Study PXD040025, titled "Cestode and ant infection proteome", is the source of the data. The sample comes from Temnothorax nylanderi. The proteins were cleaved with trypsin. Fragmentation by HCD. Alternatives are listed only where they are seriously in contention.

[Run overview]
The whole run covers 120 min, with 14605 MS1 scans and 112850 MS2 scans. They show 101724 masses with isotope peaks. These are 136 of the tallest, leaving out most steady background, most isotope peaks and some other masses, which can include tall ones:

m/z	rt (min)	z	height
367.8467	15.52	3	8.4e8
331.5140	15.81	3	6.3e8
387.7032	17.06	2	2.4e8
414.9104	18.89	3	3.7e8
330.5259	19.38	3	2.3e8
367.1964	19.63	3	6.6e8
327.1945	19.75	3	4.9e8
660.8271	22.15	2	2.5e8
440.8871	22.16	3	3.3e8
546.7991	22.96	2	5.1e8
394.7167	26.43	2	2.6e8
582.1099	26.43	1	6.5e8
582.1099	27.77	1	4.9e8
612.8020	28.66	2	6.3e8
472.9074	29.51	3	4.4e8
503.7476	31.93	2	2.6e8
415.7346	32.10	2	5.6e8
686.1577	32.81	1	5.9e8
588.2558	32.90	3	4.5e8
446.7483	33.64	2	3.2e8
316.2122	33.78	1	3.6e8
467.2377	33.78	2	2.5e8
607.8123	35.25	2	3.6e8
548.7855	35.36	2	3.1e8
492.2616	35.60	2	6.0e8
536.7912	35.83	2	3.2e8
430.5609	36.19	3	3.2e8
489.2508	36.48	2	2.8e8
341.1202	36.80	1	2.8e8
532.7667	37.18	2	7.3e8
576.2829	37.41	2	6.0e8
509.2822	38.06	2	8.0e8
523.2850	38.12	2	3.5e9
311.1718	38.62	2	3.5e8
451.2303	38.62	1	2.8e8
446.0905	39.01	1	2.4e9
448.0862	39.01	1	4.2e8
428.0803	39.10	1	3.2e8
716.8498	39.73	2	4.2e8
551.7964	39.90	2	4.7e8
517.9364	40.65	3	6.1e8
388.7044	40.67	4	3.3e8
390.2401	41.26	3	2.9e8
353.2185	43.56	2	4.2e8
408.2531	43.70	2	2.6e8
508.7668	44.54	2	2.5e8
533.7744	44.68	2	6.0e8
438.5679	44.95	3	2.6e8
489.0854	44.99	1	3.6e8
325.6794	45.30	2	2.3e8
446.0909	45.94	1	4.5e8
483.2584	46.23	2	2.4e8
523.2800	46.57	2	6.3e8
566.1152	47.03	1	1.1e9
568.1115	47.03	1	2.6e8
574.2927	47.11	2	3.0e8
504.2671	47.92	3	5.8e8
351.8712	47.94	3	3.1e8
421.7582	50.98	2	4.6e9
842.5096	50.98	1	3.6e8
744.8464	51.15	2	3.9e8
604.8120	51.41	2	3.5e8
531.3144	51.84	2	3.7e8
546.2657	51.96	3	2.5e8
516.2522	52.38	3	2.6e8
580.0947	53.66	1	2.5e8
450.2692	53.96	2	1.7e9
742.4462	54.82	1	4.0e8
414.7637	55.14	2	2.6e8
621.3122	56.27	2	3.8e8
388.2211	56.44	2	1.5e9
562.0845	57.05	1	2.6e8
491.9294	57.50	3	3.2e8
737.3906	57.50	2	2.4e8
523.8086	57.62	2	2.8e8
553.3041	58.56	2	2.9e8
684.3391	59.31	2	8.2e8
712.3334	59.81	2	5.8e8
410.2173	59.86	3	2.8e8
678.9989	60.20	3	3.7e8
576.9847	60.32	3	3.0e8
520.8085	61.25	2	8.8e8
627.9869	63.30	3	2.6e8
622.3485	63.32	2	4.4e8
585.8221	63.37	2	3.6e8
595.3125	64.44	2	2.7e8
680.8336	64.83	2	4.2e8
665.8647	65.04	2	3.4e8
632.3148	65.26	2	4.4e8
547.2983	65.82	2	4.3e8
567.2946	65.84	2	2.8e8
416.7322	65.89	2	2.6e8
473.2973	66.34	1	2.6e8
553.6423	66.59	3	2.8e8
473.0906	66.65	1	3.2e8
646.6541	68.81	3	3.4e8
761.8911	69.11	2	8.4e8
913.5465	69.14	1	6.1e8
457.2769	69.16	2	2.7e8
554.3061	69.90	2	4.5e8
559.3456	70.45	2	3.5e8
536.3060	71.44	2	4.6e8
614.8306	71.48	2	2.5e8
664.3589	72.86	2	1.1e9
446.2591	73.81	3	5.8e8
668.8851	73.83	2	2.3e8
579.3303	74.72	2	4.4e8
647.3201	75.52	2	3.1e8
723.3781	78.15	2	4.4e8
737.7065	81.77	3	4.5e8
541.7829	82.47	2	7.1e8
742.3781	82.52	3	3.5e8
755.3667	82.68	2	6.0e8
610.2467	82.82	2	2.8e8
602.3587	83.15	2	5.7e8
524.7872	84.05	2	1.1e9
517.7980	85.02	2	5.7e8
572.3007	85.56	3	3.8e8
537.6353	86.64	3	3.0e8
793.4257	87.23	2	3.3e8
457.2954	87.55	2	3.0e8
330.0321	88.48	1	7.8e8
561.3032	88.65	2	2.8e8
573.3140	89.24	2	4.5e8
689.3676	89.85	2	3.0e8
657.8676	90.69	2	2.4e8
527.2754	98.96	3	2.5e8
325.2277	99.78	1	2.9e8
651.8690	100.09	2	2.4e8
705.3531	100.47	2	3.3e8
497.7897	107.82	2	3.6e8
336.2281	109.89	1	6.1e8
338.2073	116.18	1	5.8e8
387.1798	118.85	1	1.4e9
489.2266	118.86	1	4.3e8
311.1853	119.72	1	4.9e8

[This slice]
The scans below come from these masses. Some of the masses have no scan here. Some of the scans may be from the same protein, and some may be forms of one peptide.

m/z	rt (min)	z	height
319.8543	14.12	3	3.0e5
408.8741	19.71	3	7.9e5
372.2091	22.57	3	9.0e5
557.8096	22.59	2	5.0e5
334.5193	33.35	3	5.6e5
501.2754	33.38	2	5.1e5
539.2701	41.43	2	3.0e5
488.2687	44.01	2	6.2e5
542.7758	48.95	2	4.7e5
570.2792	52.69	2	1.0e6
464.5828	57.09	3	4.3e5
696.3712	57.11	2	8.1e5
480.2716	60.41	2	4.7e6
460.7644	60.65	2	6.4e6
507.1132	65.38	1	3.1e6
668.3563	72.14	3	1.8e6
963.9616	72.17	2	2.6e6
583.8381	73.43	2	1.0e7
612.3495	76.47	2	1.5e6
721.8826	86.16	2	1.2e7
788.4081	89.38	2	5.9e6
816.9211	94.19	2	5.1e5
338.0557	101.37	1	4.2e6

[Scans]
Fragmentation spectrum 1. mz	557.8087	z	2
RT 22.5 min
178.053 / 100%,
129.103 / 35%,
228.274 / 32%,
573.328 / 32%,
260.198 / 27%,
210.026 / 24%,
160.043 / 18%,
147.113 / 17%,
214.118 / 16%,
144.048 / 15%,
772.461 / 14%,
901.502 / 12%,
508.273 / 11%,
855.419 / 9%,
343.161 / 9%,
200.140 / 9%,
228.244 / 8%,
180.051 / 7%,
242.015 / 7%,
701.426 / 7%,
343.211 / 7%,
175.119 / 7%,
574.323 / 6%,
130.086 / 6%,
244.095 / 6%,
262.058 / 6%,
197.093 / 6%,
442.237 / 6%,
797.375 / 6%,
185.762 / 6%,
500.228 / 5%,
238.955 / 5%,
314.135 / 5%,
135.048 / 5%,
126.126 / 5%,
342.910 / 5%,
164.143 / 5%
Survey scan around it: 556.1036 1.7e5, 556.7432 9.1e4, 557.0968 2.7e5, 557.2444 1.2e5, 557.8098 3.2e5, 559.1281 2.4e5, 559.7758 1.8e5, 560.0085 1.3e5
Likeliest peptide: VNEAKPTDLK
Conf.: 99%
Protein: Prostaglandin reductase 1 (LOC112461627, A0A6J1QJV4, Temnothorax curvispinosus)
Fragment assignments: 147.11 y_1; 260.20 y_2; 573.33 y_5; 701.43 y_6; 772.46 y_7; 901.50 y_8; 508.27 y_9(2+); 214.12 b_2; 343.16 b_3; 855.42 b_8; 129.10 y_1-18; 130.09 y_1-17; 197.09 b_2-17; 314.14 int PTD

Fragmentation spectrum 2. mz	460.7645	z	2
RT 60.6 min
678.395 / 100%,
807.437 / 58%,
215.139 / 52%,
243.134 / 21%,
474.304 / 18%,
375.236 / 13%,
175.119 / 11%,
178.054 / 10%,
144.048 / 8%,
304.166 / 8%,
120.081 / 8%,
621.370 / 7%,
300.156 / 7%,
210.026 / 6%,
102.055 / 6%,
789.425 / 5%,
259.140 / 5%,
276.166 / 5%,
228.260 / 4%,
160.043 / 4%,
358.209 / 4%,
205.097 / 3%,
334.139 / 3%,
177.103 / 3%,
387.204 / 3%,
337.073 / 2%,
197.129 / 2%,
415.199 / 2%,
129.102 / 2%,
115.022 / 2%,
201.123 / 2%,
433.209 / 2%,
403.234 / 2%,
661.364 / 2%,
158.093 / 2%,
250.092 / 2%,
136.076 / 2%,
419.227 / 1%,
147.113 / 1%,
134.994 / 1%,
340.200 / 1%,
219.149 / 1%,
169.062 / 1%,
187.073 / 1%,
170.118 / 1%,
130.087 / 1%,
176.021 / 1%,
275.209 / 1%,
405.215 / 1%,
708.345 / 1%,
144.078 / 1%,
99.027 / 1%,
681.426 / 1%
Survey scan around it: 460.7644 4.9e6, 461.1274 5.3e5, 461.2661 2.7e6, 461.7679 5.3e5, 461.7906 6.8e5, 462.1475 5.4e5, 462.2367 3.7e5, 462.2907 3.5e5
Likeliest peptide: IEGFVVTR
Conf.: 99%
Protein: Prostaglandin reductase 1 (LOC112461627, A0A6J1QJV4, Temnothorax curvispinosus)
Fragment assignments: 175.12 y_1; 276.17 y_2; 375.24 y_3; 474.30 y_4; 621.37 y_5; 678.40 y_6; 807.44 y_7; 243.13 b_2; 300.16 b_3; 158.09 y_1-17; 259.14 y_2-17; 358.21 y_3-17; 661.36 y_6-17; 789.43 y_7-18; 215.14 a_2; 169.06 int EG-18; 177.10 int GF-28; 187.07 int EG; 201.12 int VT; 205.10 int GF; 304.17 int GFV; 334.14 int EGF; 403.23 int GFVV; 433.21 int EGFV; 102.06 imm(E); 120.08 imm(F)

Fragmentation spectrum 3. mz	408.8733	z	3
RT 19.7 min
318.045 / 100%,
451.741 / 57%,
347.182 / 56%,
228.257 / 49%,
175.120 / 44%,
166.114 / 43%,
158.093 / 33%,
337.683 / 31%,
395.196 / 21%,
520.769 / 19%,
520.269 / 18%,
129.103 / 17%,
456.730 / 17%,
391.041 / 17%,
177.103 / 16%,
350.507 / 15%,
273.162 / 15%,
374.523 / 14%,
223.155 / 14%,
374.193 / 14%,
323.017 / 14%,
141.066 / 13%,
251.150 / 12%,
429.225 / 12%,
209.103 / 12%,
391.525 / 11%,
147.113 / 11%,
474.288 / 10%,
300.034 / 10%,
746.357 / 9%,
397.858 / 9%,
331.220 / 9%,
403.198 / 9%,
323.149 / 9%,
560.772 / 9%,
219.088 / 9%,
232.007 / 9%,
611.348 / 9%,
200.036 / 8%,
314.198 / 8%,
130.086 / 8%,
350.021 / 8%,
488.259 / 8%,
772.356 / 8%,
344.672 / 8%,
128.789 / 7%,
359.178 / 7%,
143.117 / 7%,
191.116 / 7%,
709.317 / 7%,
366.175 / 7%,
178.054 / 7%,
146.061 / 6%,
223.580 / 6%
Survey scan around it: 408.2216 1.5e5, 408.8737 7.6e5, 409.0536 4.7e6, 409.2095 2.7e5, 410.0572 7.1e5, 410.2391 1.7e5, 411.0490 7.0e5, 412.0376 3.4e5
Likeliest peptide: NAHLDEVDRR
Conf.: 99%
Protein: Regulator of microtubule dynamics protein 1 (LOC112460538, A0A6J1QFB1, Temnothorax curvispinosus)
Fragment assignments: 175.12 y_1; 331.22 y_2; 166.11 y_2(2+); 273.16 y_4(2+); 337.68 y_5(2+); 395.20 y_6(2+); 451.74 y_7(2+); 520.27 y_8(2+); 347.18 y_8(3+); 323.15 b_3; 314.20 y_2-17; 429.23 y_3-17; 772.36 y_6-17; 158.09 a_2; 403.20 prec-17(3+); 366.18 int HLD; 520.77 y_8(2+) 13C

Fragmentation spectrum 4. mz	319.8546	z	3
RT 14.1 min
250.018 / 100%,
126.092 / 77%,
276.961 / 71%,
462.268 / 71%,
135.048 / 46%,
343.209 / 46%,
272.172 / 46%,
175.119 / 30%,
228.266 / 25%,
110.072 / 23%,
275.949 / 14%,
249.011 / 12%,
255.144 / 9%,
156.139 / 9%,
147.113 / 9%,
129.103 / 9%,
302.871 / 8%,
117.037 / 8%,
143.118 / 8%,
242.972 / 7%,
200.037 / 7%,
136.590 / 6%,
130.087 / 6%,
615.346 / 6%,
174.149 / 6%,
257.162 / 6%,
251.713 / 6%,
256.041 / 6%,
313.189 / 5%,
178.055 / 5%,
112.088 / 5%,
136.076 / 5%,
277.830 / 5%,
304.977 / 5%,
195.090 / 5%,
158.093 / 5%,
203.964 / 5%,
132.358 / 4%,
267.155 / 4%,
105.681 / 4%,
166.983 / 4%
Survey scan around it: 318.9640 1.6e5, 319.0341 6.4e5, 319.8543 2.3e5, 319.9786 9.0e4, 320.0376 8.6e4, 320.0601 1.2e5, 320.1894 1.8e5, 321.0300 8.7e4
Likeliest peptide: KKSVDGAPR
Conf.: 45%
Protein: Microtubule-associated protein futsch-like isoform X1 (LOC112457504, A0A6J1Q3Z9, Temnothorax curvispinosus), if the peptide is right
Fragment assignments: 175.12 y_1; 272.17 y_2; 136.59 y_2(2+); 343.21 y_3; 129.10 b_2(2+); 615.35 b_6; 158.09 y_1-17; 255.14 y_2-17; 112.09 imm(R-17)

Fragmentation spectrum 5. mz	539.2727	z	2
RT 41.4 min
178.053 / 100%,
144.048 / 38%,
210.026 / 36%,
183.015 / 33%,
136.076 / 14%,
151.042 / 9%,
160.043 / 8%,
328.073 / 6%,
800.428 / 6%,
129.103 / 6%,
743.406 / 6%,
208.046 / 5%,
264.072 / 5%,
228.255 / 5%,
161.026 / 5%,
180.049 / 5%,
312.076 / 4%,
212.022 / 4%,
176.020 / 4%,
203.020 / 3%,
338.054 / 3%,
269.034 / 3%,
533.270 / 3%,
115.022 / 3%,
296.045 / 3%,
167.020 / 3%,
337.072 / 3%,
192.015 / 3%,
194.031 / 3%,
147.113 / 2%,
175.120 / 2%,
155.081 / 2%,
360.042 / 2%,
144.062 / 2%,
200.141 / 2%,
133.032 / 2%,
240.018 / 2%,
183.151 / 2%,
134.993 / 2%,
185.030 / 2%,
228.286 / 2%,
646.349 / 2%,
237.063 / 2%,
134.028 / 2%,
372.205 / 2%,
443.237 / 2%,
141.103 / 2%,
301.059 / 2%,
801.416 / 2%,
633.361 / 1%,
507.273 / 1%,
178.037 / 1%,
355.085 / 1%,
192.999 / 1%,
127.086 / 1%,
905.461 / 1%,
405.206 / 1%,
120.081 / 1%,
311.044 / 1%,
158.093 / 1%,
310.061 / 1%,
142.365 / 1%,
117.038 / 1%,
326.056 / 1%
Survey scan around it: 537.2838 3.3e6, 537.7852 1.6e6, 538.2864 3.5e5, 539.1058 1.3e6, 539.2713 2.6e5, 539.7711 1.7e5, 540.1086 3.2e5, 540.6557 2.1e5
Likeliest peptide: GGYGPIQTER
Conf.: 90%
Protein: NADH dehydrogenase [ubiquinone] 1 alpha subcomplex subunit 13 (LOC112463338, A0A6J1QSN4, Temnothorax curvispinosus)
Fragment assignments: 175.12 y_1; 405.21 y_3; 533.27 y_4; 646.35 y_5; 743.41 y_6; 372.21 y_6(2+); 800.43 y_7; 158.09 y_1-17; 136.08 imm(Y)

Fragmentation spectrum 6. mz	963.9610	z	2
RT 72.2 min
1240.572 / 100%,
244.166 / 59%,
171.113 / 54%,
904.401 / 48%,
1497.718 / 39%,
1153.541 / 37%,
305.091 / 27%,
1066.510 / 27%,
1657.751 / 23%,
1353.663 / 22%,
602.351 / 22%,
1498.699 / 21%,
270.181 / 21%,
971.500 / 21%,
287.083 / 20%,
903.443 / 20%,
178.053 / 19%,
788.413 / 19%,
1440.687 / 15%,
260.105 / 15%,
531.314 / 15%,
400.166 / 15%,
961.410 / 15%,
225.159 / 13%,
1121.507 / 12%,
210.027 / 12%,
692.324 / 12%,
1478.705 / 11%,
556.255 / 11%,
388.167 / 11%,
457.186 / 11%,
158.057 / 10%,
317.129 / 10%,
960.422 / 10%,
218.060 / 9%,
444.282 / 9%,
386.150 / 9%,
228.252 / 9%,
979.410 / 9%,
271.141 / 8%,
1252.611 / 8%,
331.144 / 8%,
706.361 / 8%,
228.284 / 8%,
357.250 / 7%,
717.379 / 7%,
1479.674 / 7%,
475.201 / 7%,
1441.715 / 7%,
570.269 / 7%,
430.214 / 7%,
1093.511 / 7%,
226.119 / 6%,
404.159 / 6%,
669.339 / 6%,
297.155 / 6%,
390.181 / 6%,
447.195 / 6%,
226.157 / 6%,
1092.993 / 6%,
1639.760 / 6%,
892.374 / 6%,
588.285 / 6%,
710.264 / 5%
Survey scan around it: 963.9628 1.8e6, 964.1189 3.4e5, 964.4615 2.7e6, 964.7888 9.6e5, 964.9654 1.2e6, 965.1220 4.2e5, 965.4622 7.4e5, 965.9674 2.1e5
Likeliest peptide: VAVC[+57.0215]GSISSYDADASSLPK
Conf.: 99%
Protein: Prostaglandin reductase 1 (LOC112461627, A0A6J1QJV4, Temnothorax curvispinosus)
Fragment assignments: 244.17 y_2; 357.25 y_3; 444.28 y_4; 531.31 y_5; 602.35 y_6; 717.38 y_7; 788.41 y_8; 903.44 y_9; 1066.51 y_10; 1153.54 y_11; 1240.57 y_12; 1353.66 y_13; 1440.69 y_14; 1497.72 y_15; 1657.75 y_16; 171.11 b_2; 270.18 b_3; 430.21 b_4; 226.16 y_2-18; 556.26 b_6-18; 669.34 b_7-18; 218.06 int C[+57.0215]G; 260.11 int VC[+57.0215]; 287.08 int C[+57.0215]GS-18; 305.09 int C[+57.0215]GS; 317.13 int VC[+57.0215]G; 331.14 int AVC[+57.0215]; 388.17 int AVC[+57.0215]G; 404.16 int VC[+57.0215]GS

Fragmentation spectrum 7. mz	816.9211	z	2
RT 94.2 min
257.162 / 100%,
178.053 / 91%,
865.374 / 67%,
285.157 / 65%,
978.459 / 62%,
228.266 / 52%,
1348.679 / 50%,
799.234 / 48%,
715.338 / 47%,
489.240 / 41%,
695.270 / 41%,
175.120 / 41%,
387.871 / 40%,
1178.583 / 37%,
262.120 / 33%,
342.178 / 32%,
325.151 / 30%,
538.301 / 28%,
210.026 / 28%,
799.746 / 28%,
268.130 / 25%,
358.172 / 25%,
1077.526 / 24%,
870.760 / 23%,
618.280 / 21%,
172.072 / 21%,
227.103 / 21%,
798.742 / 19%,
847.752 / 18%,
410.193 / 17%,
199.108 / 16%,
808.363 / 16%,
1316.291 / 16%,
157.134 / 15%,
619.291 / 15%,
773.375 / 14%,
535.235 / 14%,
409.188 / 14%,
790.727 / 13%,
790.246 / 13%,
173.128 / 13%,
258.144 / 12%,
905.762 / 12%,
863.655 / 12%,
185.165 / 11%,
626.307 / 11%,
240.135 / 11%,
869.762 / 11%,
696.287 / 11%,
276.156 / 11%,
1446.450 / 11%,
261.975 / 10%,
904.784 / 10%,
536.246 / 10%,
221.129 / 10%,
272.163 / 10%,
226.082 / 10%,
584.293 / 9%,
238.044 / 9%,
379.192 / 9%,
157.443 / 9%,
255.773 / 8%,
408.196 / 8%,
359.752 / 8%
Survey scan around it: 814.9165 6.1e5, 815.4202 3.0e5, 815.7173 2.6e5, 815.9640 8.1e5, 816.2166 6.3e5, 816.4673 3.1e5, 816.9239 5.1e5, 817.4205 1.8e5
Likeliest peptide: [+57.0215]-NLGLTVIGIC[+57.0215]GSDEK
Conf.: 60%
Protein: Prostaglandin reductase 1 (LOC112461627, A0A6J1QJV4, Temnothorax curvispinosus), if the peptide is right
Fragment assignments: 276.16 y_2; 535.24 y_5; 695.27 y_6; 865.37 y_8; 978.46 y_9; 1077.53 y_10; 1178.58 y_11; 1348.68 y_13; 172.07 b_1; 285.16 b_2; 342.18 b_3; 258.14 y_2-18; 268.13 b_2-17; 325.15 b_3-17; 538.30 b_5-18; 257.16 a_2; 272.16 int GLT

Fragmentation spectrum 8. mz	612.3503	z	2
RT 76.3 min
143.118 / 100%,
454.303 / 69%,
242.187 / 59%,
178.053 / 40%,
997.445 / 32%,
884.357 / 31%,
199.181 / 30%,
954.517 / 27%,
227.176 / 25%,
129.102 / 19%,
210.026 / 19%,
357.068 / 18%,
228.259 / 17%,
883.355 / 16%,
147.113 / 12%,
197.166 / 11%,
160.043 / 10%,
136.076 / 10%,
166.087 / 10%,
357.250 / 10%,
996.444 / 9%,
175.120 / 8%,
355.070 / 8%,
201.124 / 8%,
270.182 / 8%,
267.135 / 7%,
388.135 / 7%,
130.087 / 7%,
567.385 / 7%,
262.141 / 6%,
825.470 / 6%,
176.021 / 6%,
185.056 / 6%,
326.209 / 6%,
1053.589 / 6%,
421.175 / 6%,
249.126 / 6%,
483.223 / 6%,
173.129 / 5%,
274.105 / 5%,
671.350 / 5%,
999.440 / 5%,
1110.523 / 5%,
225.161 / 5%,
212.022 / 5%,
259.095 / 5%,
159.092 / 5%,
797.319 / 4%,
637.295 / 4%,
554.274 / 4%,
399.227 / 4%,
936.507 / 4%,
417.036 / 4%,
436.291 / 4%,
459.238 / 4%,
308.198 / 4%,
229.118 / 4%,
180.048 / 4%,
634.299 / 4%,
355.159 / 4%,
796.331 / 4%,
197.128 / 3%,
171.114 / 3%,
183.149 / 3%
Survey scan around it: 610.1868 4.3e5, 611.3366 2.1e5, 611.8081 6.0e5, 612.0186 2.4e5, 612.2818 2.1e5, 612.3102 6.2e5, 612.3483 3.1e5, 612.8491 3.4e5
Likeliest peptide: [+57.0215]-LVEEELPPLK
Conf.: 90%
Protein: Prostaglandin reductase 1 (LOC112461627, A0A6J1QJV4, Temnothorax curvispinosus)
Fragment assignments: 147.11 y_1; 357.25 y_3; 454.30 y_4; 567.39 y_5; 825.47 y_7; 954.52 y_8; 1053.59 y_9; 171.11 b_1; 270.18 b_2; 399.23 b_3; 129.10 y_1-18; 130.09 y_1-17; 436.29 y_4-18; 936.51 y_8-18; 143.12 a_1; 242.19 a_2; 201.12 int VE-28; 229.12 int VE; 259.10 int EE; 308.20 int LPP; 388.14 int EEE

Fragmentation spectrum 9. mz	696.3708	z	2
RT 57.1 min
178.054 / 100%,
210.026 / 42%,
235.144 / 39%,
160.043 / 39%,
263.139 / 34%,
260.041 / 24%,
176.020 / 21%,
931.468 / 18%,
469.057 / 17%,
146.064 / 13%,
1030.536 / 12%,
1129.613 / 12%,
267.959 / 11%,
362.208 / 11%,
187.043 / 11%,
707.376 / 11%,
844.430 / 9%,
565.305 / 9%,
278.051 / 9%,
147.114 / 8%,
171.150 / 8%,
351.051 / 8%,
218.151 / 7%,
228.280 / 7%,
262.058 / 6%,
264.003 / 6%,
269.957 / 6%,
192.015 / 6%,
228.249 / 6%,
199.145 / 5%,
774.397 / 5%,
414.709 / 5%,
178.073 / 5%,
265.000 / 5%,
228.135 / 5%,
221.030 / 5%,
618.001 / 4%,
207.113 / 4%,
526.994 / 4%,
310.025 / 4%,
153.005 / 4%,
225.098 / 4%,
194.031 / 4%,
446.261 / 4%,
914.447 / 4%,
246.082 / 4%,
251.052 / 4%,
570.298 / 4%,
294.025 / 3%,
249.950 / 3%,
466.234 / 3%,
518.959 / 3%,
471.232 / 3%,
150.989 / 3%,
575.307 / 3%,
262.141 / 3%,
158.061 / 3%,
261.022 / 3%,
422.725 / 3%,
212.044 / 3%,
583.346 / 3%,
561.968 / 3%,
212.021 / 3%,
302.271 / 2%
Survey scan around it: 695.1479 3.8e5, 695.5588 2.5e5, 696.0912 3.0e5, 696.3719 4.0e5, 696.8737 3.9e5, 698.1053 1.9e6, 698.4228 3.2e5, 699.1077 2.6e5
Likeliest peptide: YVVVSHFVNEAK
Conf.: 99%
Protein: Prostaglandin reductase 1 (LOC112461627, A0A6J1QJV4, Temnothorax curvispinosus)
Fragment assignments: 147.11 y_1; 218.15 y_2; 707.38 y_6; 844.43 y_7; 422.73 y_7(2+); 931.47 y_8; 466.23 y_8(2+); 1030.54 y_9; 1129.61 y_10; 565.31 y_10(2+); 263.14 b_2; 362.21 b_3; 914.45 y_8-17; 235.14 a_2

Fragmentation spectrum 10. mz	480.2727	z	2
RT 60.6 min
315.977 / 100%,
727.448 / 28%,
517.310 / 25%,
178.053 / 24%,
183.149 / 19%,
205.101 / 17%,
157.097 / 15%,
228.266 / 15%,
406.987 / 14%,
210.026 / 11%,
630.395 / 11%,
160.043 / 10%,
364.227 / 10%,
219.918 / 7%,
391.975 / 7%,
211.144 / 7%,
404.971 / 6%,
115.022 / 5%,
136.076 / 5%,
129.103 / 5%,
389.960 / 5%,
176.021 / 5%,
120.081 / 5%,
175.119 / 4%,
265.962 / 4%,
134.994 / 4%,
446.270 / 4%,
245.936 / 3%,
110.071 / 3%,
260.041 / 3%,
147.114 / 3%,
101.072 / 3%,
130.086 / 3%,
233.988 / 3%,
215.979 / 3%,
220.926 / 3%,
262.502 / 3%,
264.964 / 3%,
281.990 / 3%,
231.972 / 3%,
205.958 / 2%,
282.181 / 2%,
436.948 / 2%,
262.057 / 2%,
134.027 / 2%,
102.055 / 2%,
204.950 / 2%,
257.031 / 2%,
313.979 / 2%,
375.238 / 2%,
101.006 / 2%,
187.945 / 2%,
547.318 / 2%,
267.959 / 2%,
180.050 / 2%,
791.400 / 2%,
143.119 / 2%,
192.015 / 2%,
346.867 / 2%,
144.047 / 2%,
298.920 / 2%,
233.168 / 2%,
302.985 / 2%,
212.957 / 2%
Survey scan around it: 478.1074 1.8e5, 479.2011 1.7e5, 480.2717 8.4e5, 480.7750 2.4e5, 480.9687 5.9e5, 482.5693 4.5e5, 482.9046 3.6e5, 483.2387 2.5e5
Likeliest peptide: TMPIAASIR
Conf.: 95%
Protein: Prostaglandin reductase 1 (LOC112461627, A0A6J1QJV4, Temnothorax curvispinosus)
Fragment assignments: 175.12 y_1; 375.24 y_3; 446.27 y_4; 517.31 y_5; 630.40 y_6; 727.45 y_7; 364.23 y_7(2+); 205.10 a_2; 282.18 int PIA

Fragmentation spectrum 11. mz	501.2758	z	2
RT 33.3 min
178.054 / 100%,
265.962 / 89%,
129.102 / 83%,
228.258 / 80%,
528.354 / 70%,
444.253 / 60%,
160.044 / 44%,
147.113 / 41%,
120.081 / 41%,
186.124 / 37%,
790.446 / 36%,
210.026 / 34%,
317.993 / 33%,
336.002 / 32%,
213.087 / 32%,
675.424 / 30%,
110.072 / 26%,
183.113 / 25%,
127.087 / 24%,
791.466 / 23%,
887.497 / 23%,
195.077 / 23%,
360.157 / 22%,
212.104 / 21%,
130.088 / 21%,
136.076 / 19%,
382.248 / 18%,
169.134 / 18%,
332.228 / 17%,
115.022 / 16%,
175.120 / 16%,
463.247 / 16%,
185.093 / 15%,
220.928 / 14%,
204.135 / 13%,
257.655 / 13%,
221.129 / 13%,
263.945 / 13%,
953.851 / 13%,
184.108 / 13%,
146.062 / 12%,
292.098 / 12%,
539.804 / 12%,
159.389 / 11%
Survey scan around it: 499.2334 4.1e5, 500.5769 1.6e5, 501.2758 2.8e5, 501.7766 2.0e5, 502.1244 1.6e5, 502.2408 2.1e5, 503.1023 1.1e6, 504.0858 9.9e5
Likeliest peptide: NPDFPVGKK
Conf.: 95%
Protein: Prostaglandin reductase 1 (LOC112461627, A0A6J1QJV4, Temnothorax curvispinosus)
Fragment assignments: 147.11 y_1; 332.23 y_3; 528.35 y_5; 675.42 y_6; 790.45 y_7; 887.50 y_8; 444.25 y_8(2+); 212.10 b_2; 129.10 y_1-18; 130.09 y_1-17; 195.08 b_2-17; 184.11 a_2; 360.16 int PDF; 382.25 int PVGK; 120.08 imm(F)

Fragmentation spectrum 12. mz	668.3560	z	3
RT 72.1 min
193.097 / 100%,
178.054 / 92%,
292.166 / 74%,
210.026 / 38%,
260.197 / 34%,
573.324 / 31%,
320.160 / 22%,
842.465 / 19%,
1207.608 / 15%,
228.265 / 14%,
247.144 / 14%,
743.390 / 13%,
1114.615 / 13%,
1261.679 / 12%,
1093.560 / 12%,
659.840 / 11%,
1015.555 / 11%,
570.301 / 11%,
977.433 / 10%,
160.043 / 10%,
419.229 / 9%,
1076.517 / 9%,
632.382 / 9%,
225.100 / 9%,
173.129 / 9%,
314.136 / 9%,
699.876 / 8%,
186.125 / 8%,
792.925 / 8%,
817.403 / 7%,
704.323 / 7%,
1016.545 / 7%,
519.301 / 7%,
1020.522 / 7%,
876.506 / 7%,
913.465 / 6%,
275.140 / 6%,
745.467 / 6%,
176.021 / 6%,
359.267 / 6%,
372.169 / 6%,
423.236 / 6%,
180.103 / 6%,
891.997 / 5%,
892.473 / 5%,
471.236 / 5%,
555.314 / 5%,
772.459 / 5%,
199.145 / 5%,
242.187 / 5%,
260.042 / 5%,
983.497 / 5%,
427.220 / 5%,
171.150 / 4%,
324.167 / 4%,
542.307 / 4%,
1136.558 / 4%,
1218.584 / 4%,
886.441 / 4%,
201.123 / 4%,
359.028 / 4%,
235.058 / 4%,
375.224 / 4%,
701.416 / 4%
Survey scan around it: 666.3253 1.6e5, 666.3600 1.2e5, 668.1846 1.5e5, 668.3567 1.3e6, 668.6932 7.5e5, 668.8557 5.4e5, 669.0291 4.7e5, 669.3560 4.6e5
Against scan 1, the neutral mass is about 888.44 Da heavier. Recurring here: that scan's y_2, y_5, y_6 and y_7.
Likeliest peptide: [+57.0215]-YVVVSHFVNEAKPTDLK
Conf.: 75%
Protein: Prostaglandin reductase 1 (LOC112461627, A0A6J1QJV4, Temnothorax curvispinosus), if the peptide is right
Fragment assignments: 260.20 y_2; 375.22 y_3; 573.32 y_5; 701.42 y_6; 772.46 y_7; 1015.56 y_9; 1114.62 y_10; 1261.68 y_11; 699.88 y_12(2+); 743.39 y_13(2+); 792.93 y_14(2+); 842.47 y_15(2+); 892.00 y_16(2+); 320.16 b_2; 419.23 b_3; 242.19 y_2-18; 555.31 y_5-18; 193.10 a_1; 292.17 a_2; 171.15 int VV-28; 199.15 int VV; 225.10 int SH; 247.14 int FV; 314.14 int PTD; 324.17 int VSH; 372.17 int SHF; 423.24 int VVSH; 427.22 int PTDL; 471.24 int VSHF

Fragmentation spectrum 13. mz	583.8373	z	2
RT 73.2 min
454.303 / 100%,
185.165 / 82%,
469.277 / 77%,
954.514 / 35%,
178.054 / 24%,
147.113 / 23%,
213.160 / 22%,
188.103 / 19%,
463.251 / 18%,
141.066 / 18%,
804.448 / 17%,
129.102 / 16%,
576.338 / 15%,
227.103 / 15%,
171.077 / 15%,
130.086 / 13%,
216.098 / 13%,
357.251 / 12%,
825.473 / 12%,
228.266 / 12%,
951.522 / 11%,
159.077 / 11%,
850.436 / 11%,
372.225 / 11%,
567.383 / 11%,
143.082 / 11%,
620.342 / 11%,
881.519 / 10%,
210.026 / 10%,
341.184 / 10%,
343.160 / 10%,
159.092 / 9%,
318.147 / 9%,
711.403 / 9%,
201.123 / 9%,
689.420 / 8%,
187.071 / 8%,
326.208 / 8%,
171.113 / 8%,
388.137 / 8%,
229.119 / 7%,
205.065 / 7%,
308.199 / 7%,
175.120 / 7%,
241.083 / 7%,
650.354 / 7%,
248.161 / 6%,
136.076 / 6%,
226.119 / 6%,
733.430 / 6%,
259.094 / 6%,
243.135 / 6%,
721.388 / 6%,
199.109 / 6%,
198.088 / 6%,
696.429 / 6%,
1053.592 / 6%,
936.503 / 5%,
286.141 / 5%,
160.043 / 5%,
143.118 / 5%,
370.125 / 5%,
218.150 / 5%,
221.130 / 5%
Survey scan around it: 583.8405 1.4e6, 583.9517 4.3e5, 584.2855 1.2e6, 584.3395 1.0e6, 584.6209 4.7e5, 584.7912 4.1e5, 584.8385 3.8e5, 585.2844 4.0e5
Compared with scan 8, this peptide measures about 57.03 Da lighter. Recurring here: scan 8's y_1, y_3, y_4, y_5, y_7, y_8 and y_9. Moved by the same mass: scan 8's b_2 to 213.16.
Likeliest peptide: LVEEELPPLK
Conf.: 99%
Protein: Prostaglandin reductase 1 (LOC112461627, A0A6J1QJV4, Temnothorax curvispinosus)
Fragment assignments: 147.11 y_1; 357.25 y_3; 454.30 y_4; 567.38 y_5; 696.43 y_6; 825.47 y_7; 954.51 y_8; 1053.59 y_9; 213.16 b_2; 129.10 y_1-18; 130.09 y_1-17; 936.50 y_8-18; 185.17 a_2; 308.20 int LPP; 370.13 int EEE-18; 388.14 int EEE

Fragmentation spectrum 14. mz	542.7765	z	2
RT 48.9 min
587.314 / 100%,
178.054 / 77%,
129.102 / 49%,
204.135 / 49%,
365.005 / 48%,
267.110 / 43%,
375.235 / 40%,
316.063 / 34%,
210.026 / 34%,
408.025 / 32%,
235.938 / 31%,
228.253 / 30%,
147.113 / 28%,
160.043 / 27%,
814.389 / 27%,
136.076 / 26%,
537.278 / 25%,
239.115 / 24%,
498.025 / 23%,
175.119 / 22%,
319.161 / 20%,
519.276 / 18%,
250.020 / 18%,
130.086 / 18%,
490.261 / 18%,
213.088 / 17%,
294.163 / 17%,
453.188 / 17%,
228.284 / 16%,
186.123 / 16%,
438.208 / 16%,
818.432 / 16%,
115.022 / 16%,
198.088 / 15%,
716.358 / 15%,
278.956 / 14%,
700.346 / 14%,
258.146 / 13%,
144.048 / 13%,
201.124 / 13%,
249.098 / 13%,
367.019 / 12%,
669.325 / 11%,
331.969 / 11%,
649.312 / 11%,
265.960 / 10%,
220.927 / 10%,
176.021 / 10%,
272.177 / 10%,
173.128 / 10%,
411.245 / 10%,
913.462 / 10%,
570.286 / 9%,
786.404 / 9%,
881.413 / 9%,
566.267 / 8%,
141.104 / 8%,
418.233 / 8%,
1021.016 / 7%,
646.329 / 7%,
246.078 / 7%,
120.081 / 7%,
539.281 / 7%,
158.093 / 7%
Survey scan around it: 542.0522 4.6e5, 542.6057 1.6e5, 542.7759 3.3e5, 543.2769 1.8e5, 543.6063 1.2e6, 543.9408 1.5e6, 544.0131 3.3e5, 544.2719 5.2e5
Likeliest peptide: HEWITVDGK
Conf.: 99%
Protein: Glycine cleavage system H protein (LOC112454300, A0A6J1PQN6, Temnothorax curvispinosus)
Fragment assignments: 147.11 y_1; 204.14 y_2; 319.16 y_3; 418.23 y_4; 519.28 y_5; 818.43 y_7; 267.11 b_2; 453.19 b_3; 566.27 b_4; 881.41 b_7; 129.10 y_1-18; 130.09 y_1-17; 186.12 y_2-18; 249.10 b_2-18; 649.31 b_5-18; 239.12 a_2
Likely interfering peptide: ATQHVYNVEPDLSR, charge 3, m/z 543.61; its peaks: 175.12 y_1; 375.24 y_3; 438.21 b_4; 490.26 y_4; 537.28 b_5; 587.31 y_5; 700.35 b_6; 716.36 y_6; 814.39 b_7

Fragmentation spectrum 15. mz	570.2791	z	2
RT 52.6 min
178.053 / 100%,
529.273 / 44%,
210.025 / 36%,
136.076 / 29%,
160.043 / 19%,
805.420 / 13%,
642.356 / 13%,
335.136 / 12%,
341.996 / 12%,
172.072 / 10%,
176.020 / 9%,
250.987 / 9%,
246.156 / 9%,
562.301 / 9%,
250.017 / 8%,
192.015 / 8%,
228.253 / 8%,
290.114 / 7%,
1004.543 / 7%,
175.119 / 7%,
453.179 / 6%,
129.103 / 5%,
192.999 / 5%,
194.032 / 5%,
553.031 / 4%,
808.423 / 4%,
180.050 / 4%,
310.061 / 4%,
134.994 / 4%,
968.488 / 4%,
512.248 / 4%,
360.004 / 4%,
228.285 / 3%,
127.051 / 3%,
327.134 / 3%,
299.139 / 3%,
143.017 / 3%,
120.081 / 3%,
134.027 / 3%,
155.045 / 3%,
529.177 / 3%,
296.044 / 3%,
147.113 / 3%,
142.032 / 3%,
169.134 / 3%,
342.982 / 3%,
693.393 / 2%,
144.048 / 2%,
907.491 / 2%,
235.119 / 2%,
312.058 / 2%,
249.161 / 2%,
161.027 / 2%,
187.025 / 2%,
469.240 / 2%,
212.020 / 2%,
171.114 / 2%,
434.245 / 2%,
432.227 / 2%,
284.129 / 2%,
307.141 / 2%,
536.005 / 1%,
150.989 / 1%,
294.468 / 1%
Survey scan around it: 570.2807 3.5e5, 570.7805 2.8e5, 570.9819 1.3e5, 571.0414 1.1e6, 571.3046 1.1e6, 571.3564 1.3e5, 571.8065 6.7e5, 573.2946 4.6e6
Likeliest peptide: GNYYIPGEAR
Conf.: 99%
Protein: Large ribosomal subunit protein uL30 (LOC112454710, A0A6J1PQH6, Temnothorax curvispinosus)
Fragment assignments: 175.12 y_1; 246.16 y_2; 529.27 y_5; 642.36 y_6; 805.42 y_7; 968.49 y_8; 172.07 b_2; 335.14 b_3; 512.25 y_5-17; 155.05 b_2-17; 307.14 a_3; 136.08 imm(Y)

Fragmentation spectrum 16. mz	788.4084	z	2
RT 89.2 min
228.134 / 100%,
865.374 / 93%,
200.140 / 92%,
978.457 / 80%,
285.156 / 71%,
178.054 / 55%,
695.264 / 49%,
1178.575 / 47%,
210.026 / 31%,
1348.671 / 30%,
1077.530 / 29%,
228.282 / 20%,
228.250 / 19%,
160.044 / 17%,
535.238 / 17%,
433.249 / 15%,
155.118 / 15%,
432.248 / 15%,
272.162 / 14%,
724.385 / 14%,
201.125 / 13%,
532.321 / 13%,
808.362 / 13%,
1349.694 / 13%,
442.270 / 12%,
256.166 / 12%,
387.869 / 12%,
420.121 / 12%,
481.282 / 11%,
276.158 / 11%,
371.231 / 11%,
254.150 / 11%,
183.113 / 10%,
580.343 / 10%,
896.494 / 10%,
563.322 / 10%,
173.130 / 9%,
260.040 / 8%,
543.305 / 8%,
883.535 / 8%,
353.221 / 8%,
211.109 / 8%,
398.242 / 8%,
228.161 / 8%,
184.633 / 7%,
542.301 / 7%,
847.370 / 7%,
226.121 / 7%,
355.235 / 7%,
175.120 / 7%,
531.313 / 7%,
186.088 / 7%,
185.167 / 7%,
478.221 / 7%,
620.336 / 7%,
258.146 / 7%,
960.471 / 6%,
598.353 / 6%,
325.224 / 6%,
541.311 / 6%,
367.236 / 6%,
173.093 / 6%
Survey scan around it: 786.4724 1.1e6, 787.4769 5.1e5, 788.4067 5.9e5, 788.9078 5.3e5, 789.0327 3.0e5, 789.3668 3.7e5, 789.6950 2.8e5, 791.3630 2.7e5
Likeliest peptide: NLGLTVIGIC[+57.0215]GSDEK
Conf.: 99%
Protein: Prostaglandin reductase 1 (LOC112461627, A0A6J1QJV4, Temnothorax curvispinosus)
Fragment assignments: 276.16 y_2; 478.22 y_4; 535.24 y_5; 695.26 y_6; 808.36 y_7; 865.37 y_8; 978.46 y_9; 1077.53 y_10; 1178.58 y_11; 1348.67 y_13; 228.13 b_2; 285.16 b_3; 398.24 b_4; 598.35 b_6; 258.15 y_2-18; 847.37 y_8-18; 211.11 b_2-17; 481.28 b_5-18; 580.34 b_6-18; 200.14 a_2; 173.13 int TV-28; 183.11 int TV-18; 201.13 int TV; 254.15 int GLT-18; 272.16 int GLT; 371.23 int GLTV; 420.12 int C[+57.0215]GSD

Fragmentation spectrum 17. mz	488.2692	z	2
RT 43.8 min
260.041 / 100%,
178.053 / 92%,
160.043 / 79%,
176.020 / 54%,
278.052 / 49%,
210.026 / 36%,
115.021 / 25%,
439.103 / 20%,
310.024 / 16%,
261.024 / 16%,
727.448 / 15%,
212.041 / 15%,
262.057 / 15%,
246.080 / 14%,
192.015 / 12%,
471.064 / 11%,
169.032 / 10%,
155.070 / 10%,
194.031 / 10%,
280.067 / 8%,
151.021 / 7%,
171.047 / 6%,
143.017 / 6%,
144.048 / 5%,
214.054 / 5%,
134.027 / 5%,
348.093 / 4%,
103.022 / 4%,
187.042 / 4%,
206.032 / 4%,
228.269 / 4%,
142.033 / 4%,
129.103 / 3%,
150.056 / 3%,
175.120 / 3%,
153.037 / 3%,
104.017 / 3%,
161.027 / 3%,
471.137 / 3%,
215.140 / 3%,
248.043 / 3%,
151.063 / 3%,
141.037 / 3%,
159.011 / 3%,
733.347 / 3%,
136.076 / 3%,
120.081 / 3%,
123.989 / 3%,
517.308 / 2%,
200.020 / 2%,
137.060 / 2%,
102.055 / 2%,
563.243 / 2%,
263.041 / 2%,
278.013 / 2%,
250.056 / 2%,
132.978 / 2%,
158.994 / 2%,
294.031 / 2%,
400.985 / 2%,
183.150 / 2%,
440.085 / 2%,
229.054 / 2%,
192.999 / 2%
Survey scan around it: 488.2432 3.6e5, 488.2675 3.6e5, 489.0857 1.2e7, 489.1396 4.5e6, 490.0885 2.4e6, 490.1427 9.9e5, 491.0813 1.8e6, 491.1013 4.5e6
Likeliest peptide: no peptide assigned

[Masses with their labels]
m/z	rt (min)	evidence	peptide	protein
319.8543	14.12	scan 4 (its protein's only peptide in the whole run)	KKSVDGAPR (only a guess)	Microtubule-associated protein futsch-like isoform X1 (A0A6J1Q3Z9), if the peptide is right (rests on one peptide)
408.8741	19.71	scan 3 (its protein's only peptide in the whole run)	NAHLDEVDRR	Regulator of microtubule dynamics protein 1 (A0A6J1QFB1) (rests on one peptide)
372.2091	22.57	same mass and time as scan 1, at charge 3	VNEAKPTDLK	Prostaglandin reductase 1 (A0A6J1QJV4)
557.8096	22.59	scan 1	VNEAKPTDLK	Prostaglandin reductase 1 (A0A6J1QJV4)
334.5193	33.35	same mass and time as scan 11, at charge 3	NPDFPVGKK	Prostaglandin reductase 1 (A0A6J1QJV4)
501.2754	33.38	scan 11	NPDFPVGKK	Prostaglandin reductase 1 (A0A6J1QJV4)
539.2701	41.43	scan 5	GGYGPIQTER	NADH dehydrogenase [ubiquinone] 1 alpha subcomplex subunit 13 (A0A6J1QSN4)
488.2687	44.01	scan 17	unknown	-
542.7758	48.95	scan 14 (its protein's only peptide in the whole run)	HEWITVDGK	Glycine cleavage system H protein (A0A6J1PQN6) (rests on one peptide)
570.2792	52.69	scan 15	GNYYIPGEAR	Large ribosomal subunit protein uL30 (A0A6J1PQH6)
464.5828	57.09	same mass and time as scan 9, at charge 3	YVVVSHFVNEAK	Prostaglandin reductase 1 (A0A6J1QJV4)
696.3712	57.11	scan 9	YVVVSHFVNEAK	Prostaglandin reductase 1 (A0A6J1QJV4)
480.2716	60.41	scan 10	TMPIAASIR	Prostaglandin reductase 1 (A0A6J1QJV4)
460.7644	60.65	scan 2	IEGFVVTR	Prostaglandin reductase 1 (A0A6J1QJV4)
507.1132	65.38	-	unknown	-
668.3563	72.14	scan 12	[+57.0215]-YVVVSHFVNEAKPTDLK (uncertain)	Prostaglandin reductase 1 (A0A6J1QJV4), if the peptide is right
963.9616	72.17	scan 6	VAVC[+57.0215]GSISSYDADASSLPK	Prostaglandin reductase 1 (A0A6J1QJV4)
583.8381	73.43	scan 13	LVEEELPPLK	Prostaglandin reductase 1 (A0A6J1QJV4)
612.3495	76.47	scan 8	[+57.0215]-LVEEELPPLK	Prostaglandin reductase 1 (A0A6J1QJV4)
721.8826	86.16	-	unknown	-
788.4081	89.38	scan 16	NLGLTVIGIC[+57.0215]GSDEK	Prostaglandin reductase 1 (A0A6J1QJV4)
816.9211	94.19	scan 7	[+57.0215]-NLGLTVIGIC[+57.0215]GSDEK (uncertain)	Prostaglandin reductase 1 (A0A6J1QJV4), if the peptide is right
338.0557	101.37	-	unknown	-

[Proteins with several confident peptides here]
- Scans 1, 2, 6, 8, 9, 10, 11, 13 and 16: 8 peptides of Prostaglandin reductase 1 (LOC112461627, A0A6J1QJV4, Temnothorax curvispinosus). These scans cover residues 62-88, 131-139, 225-239, 257-265, 297-315 and 330-337 of its 391 residues. Scans 7 and 12 may belong here too.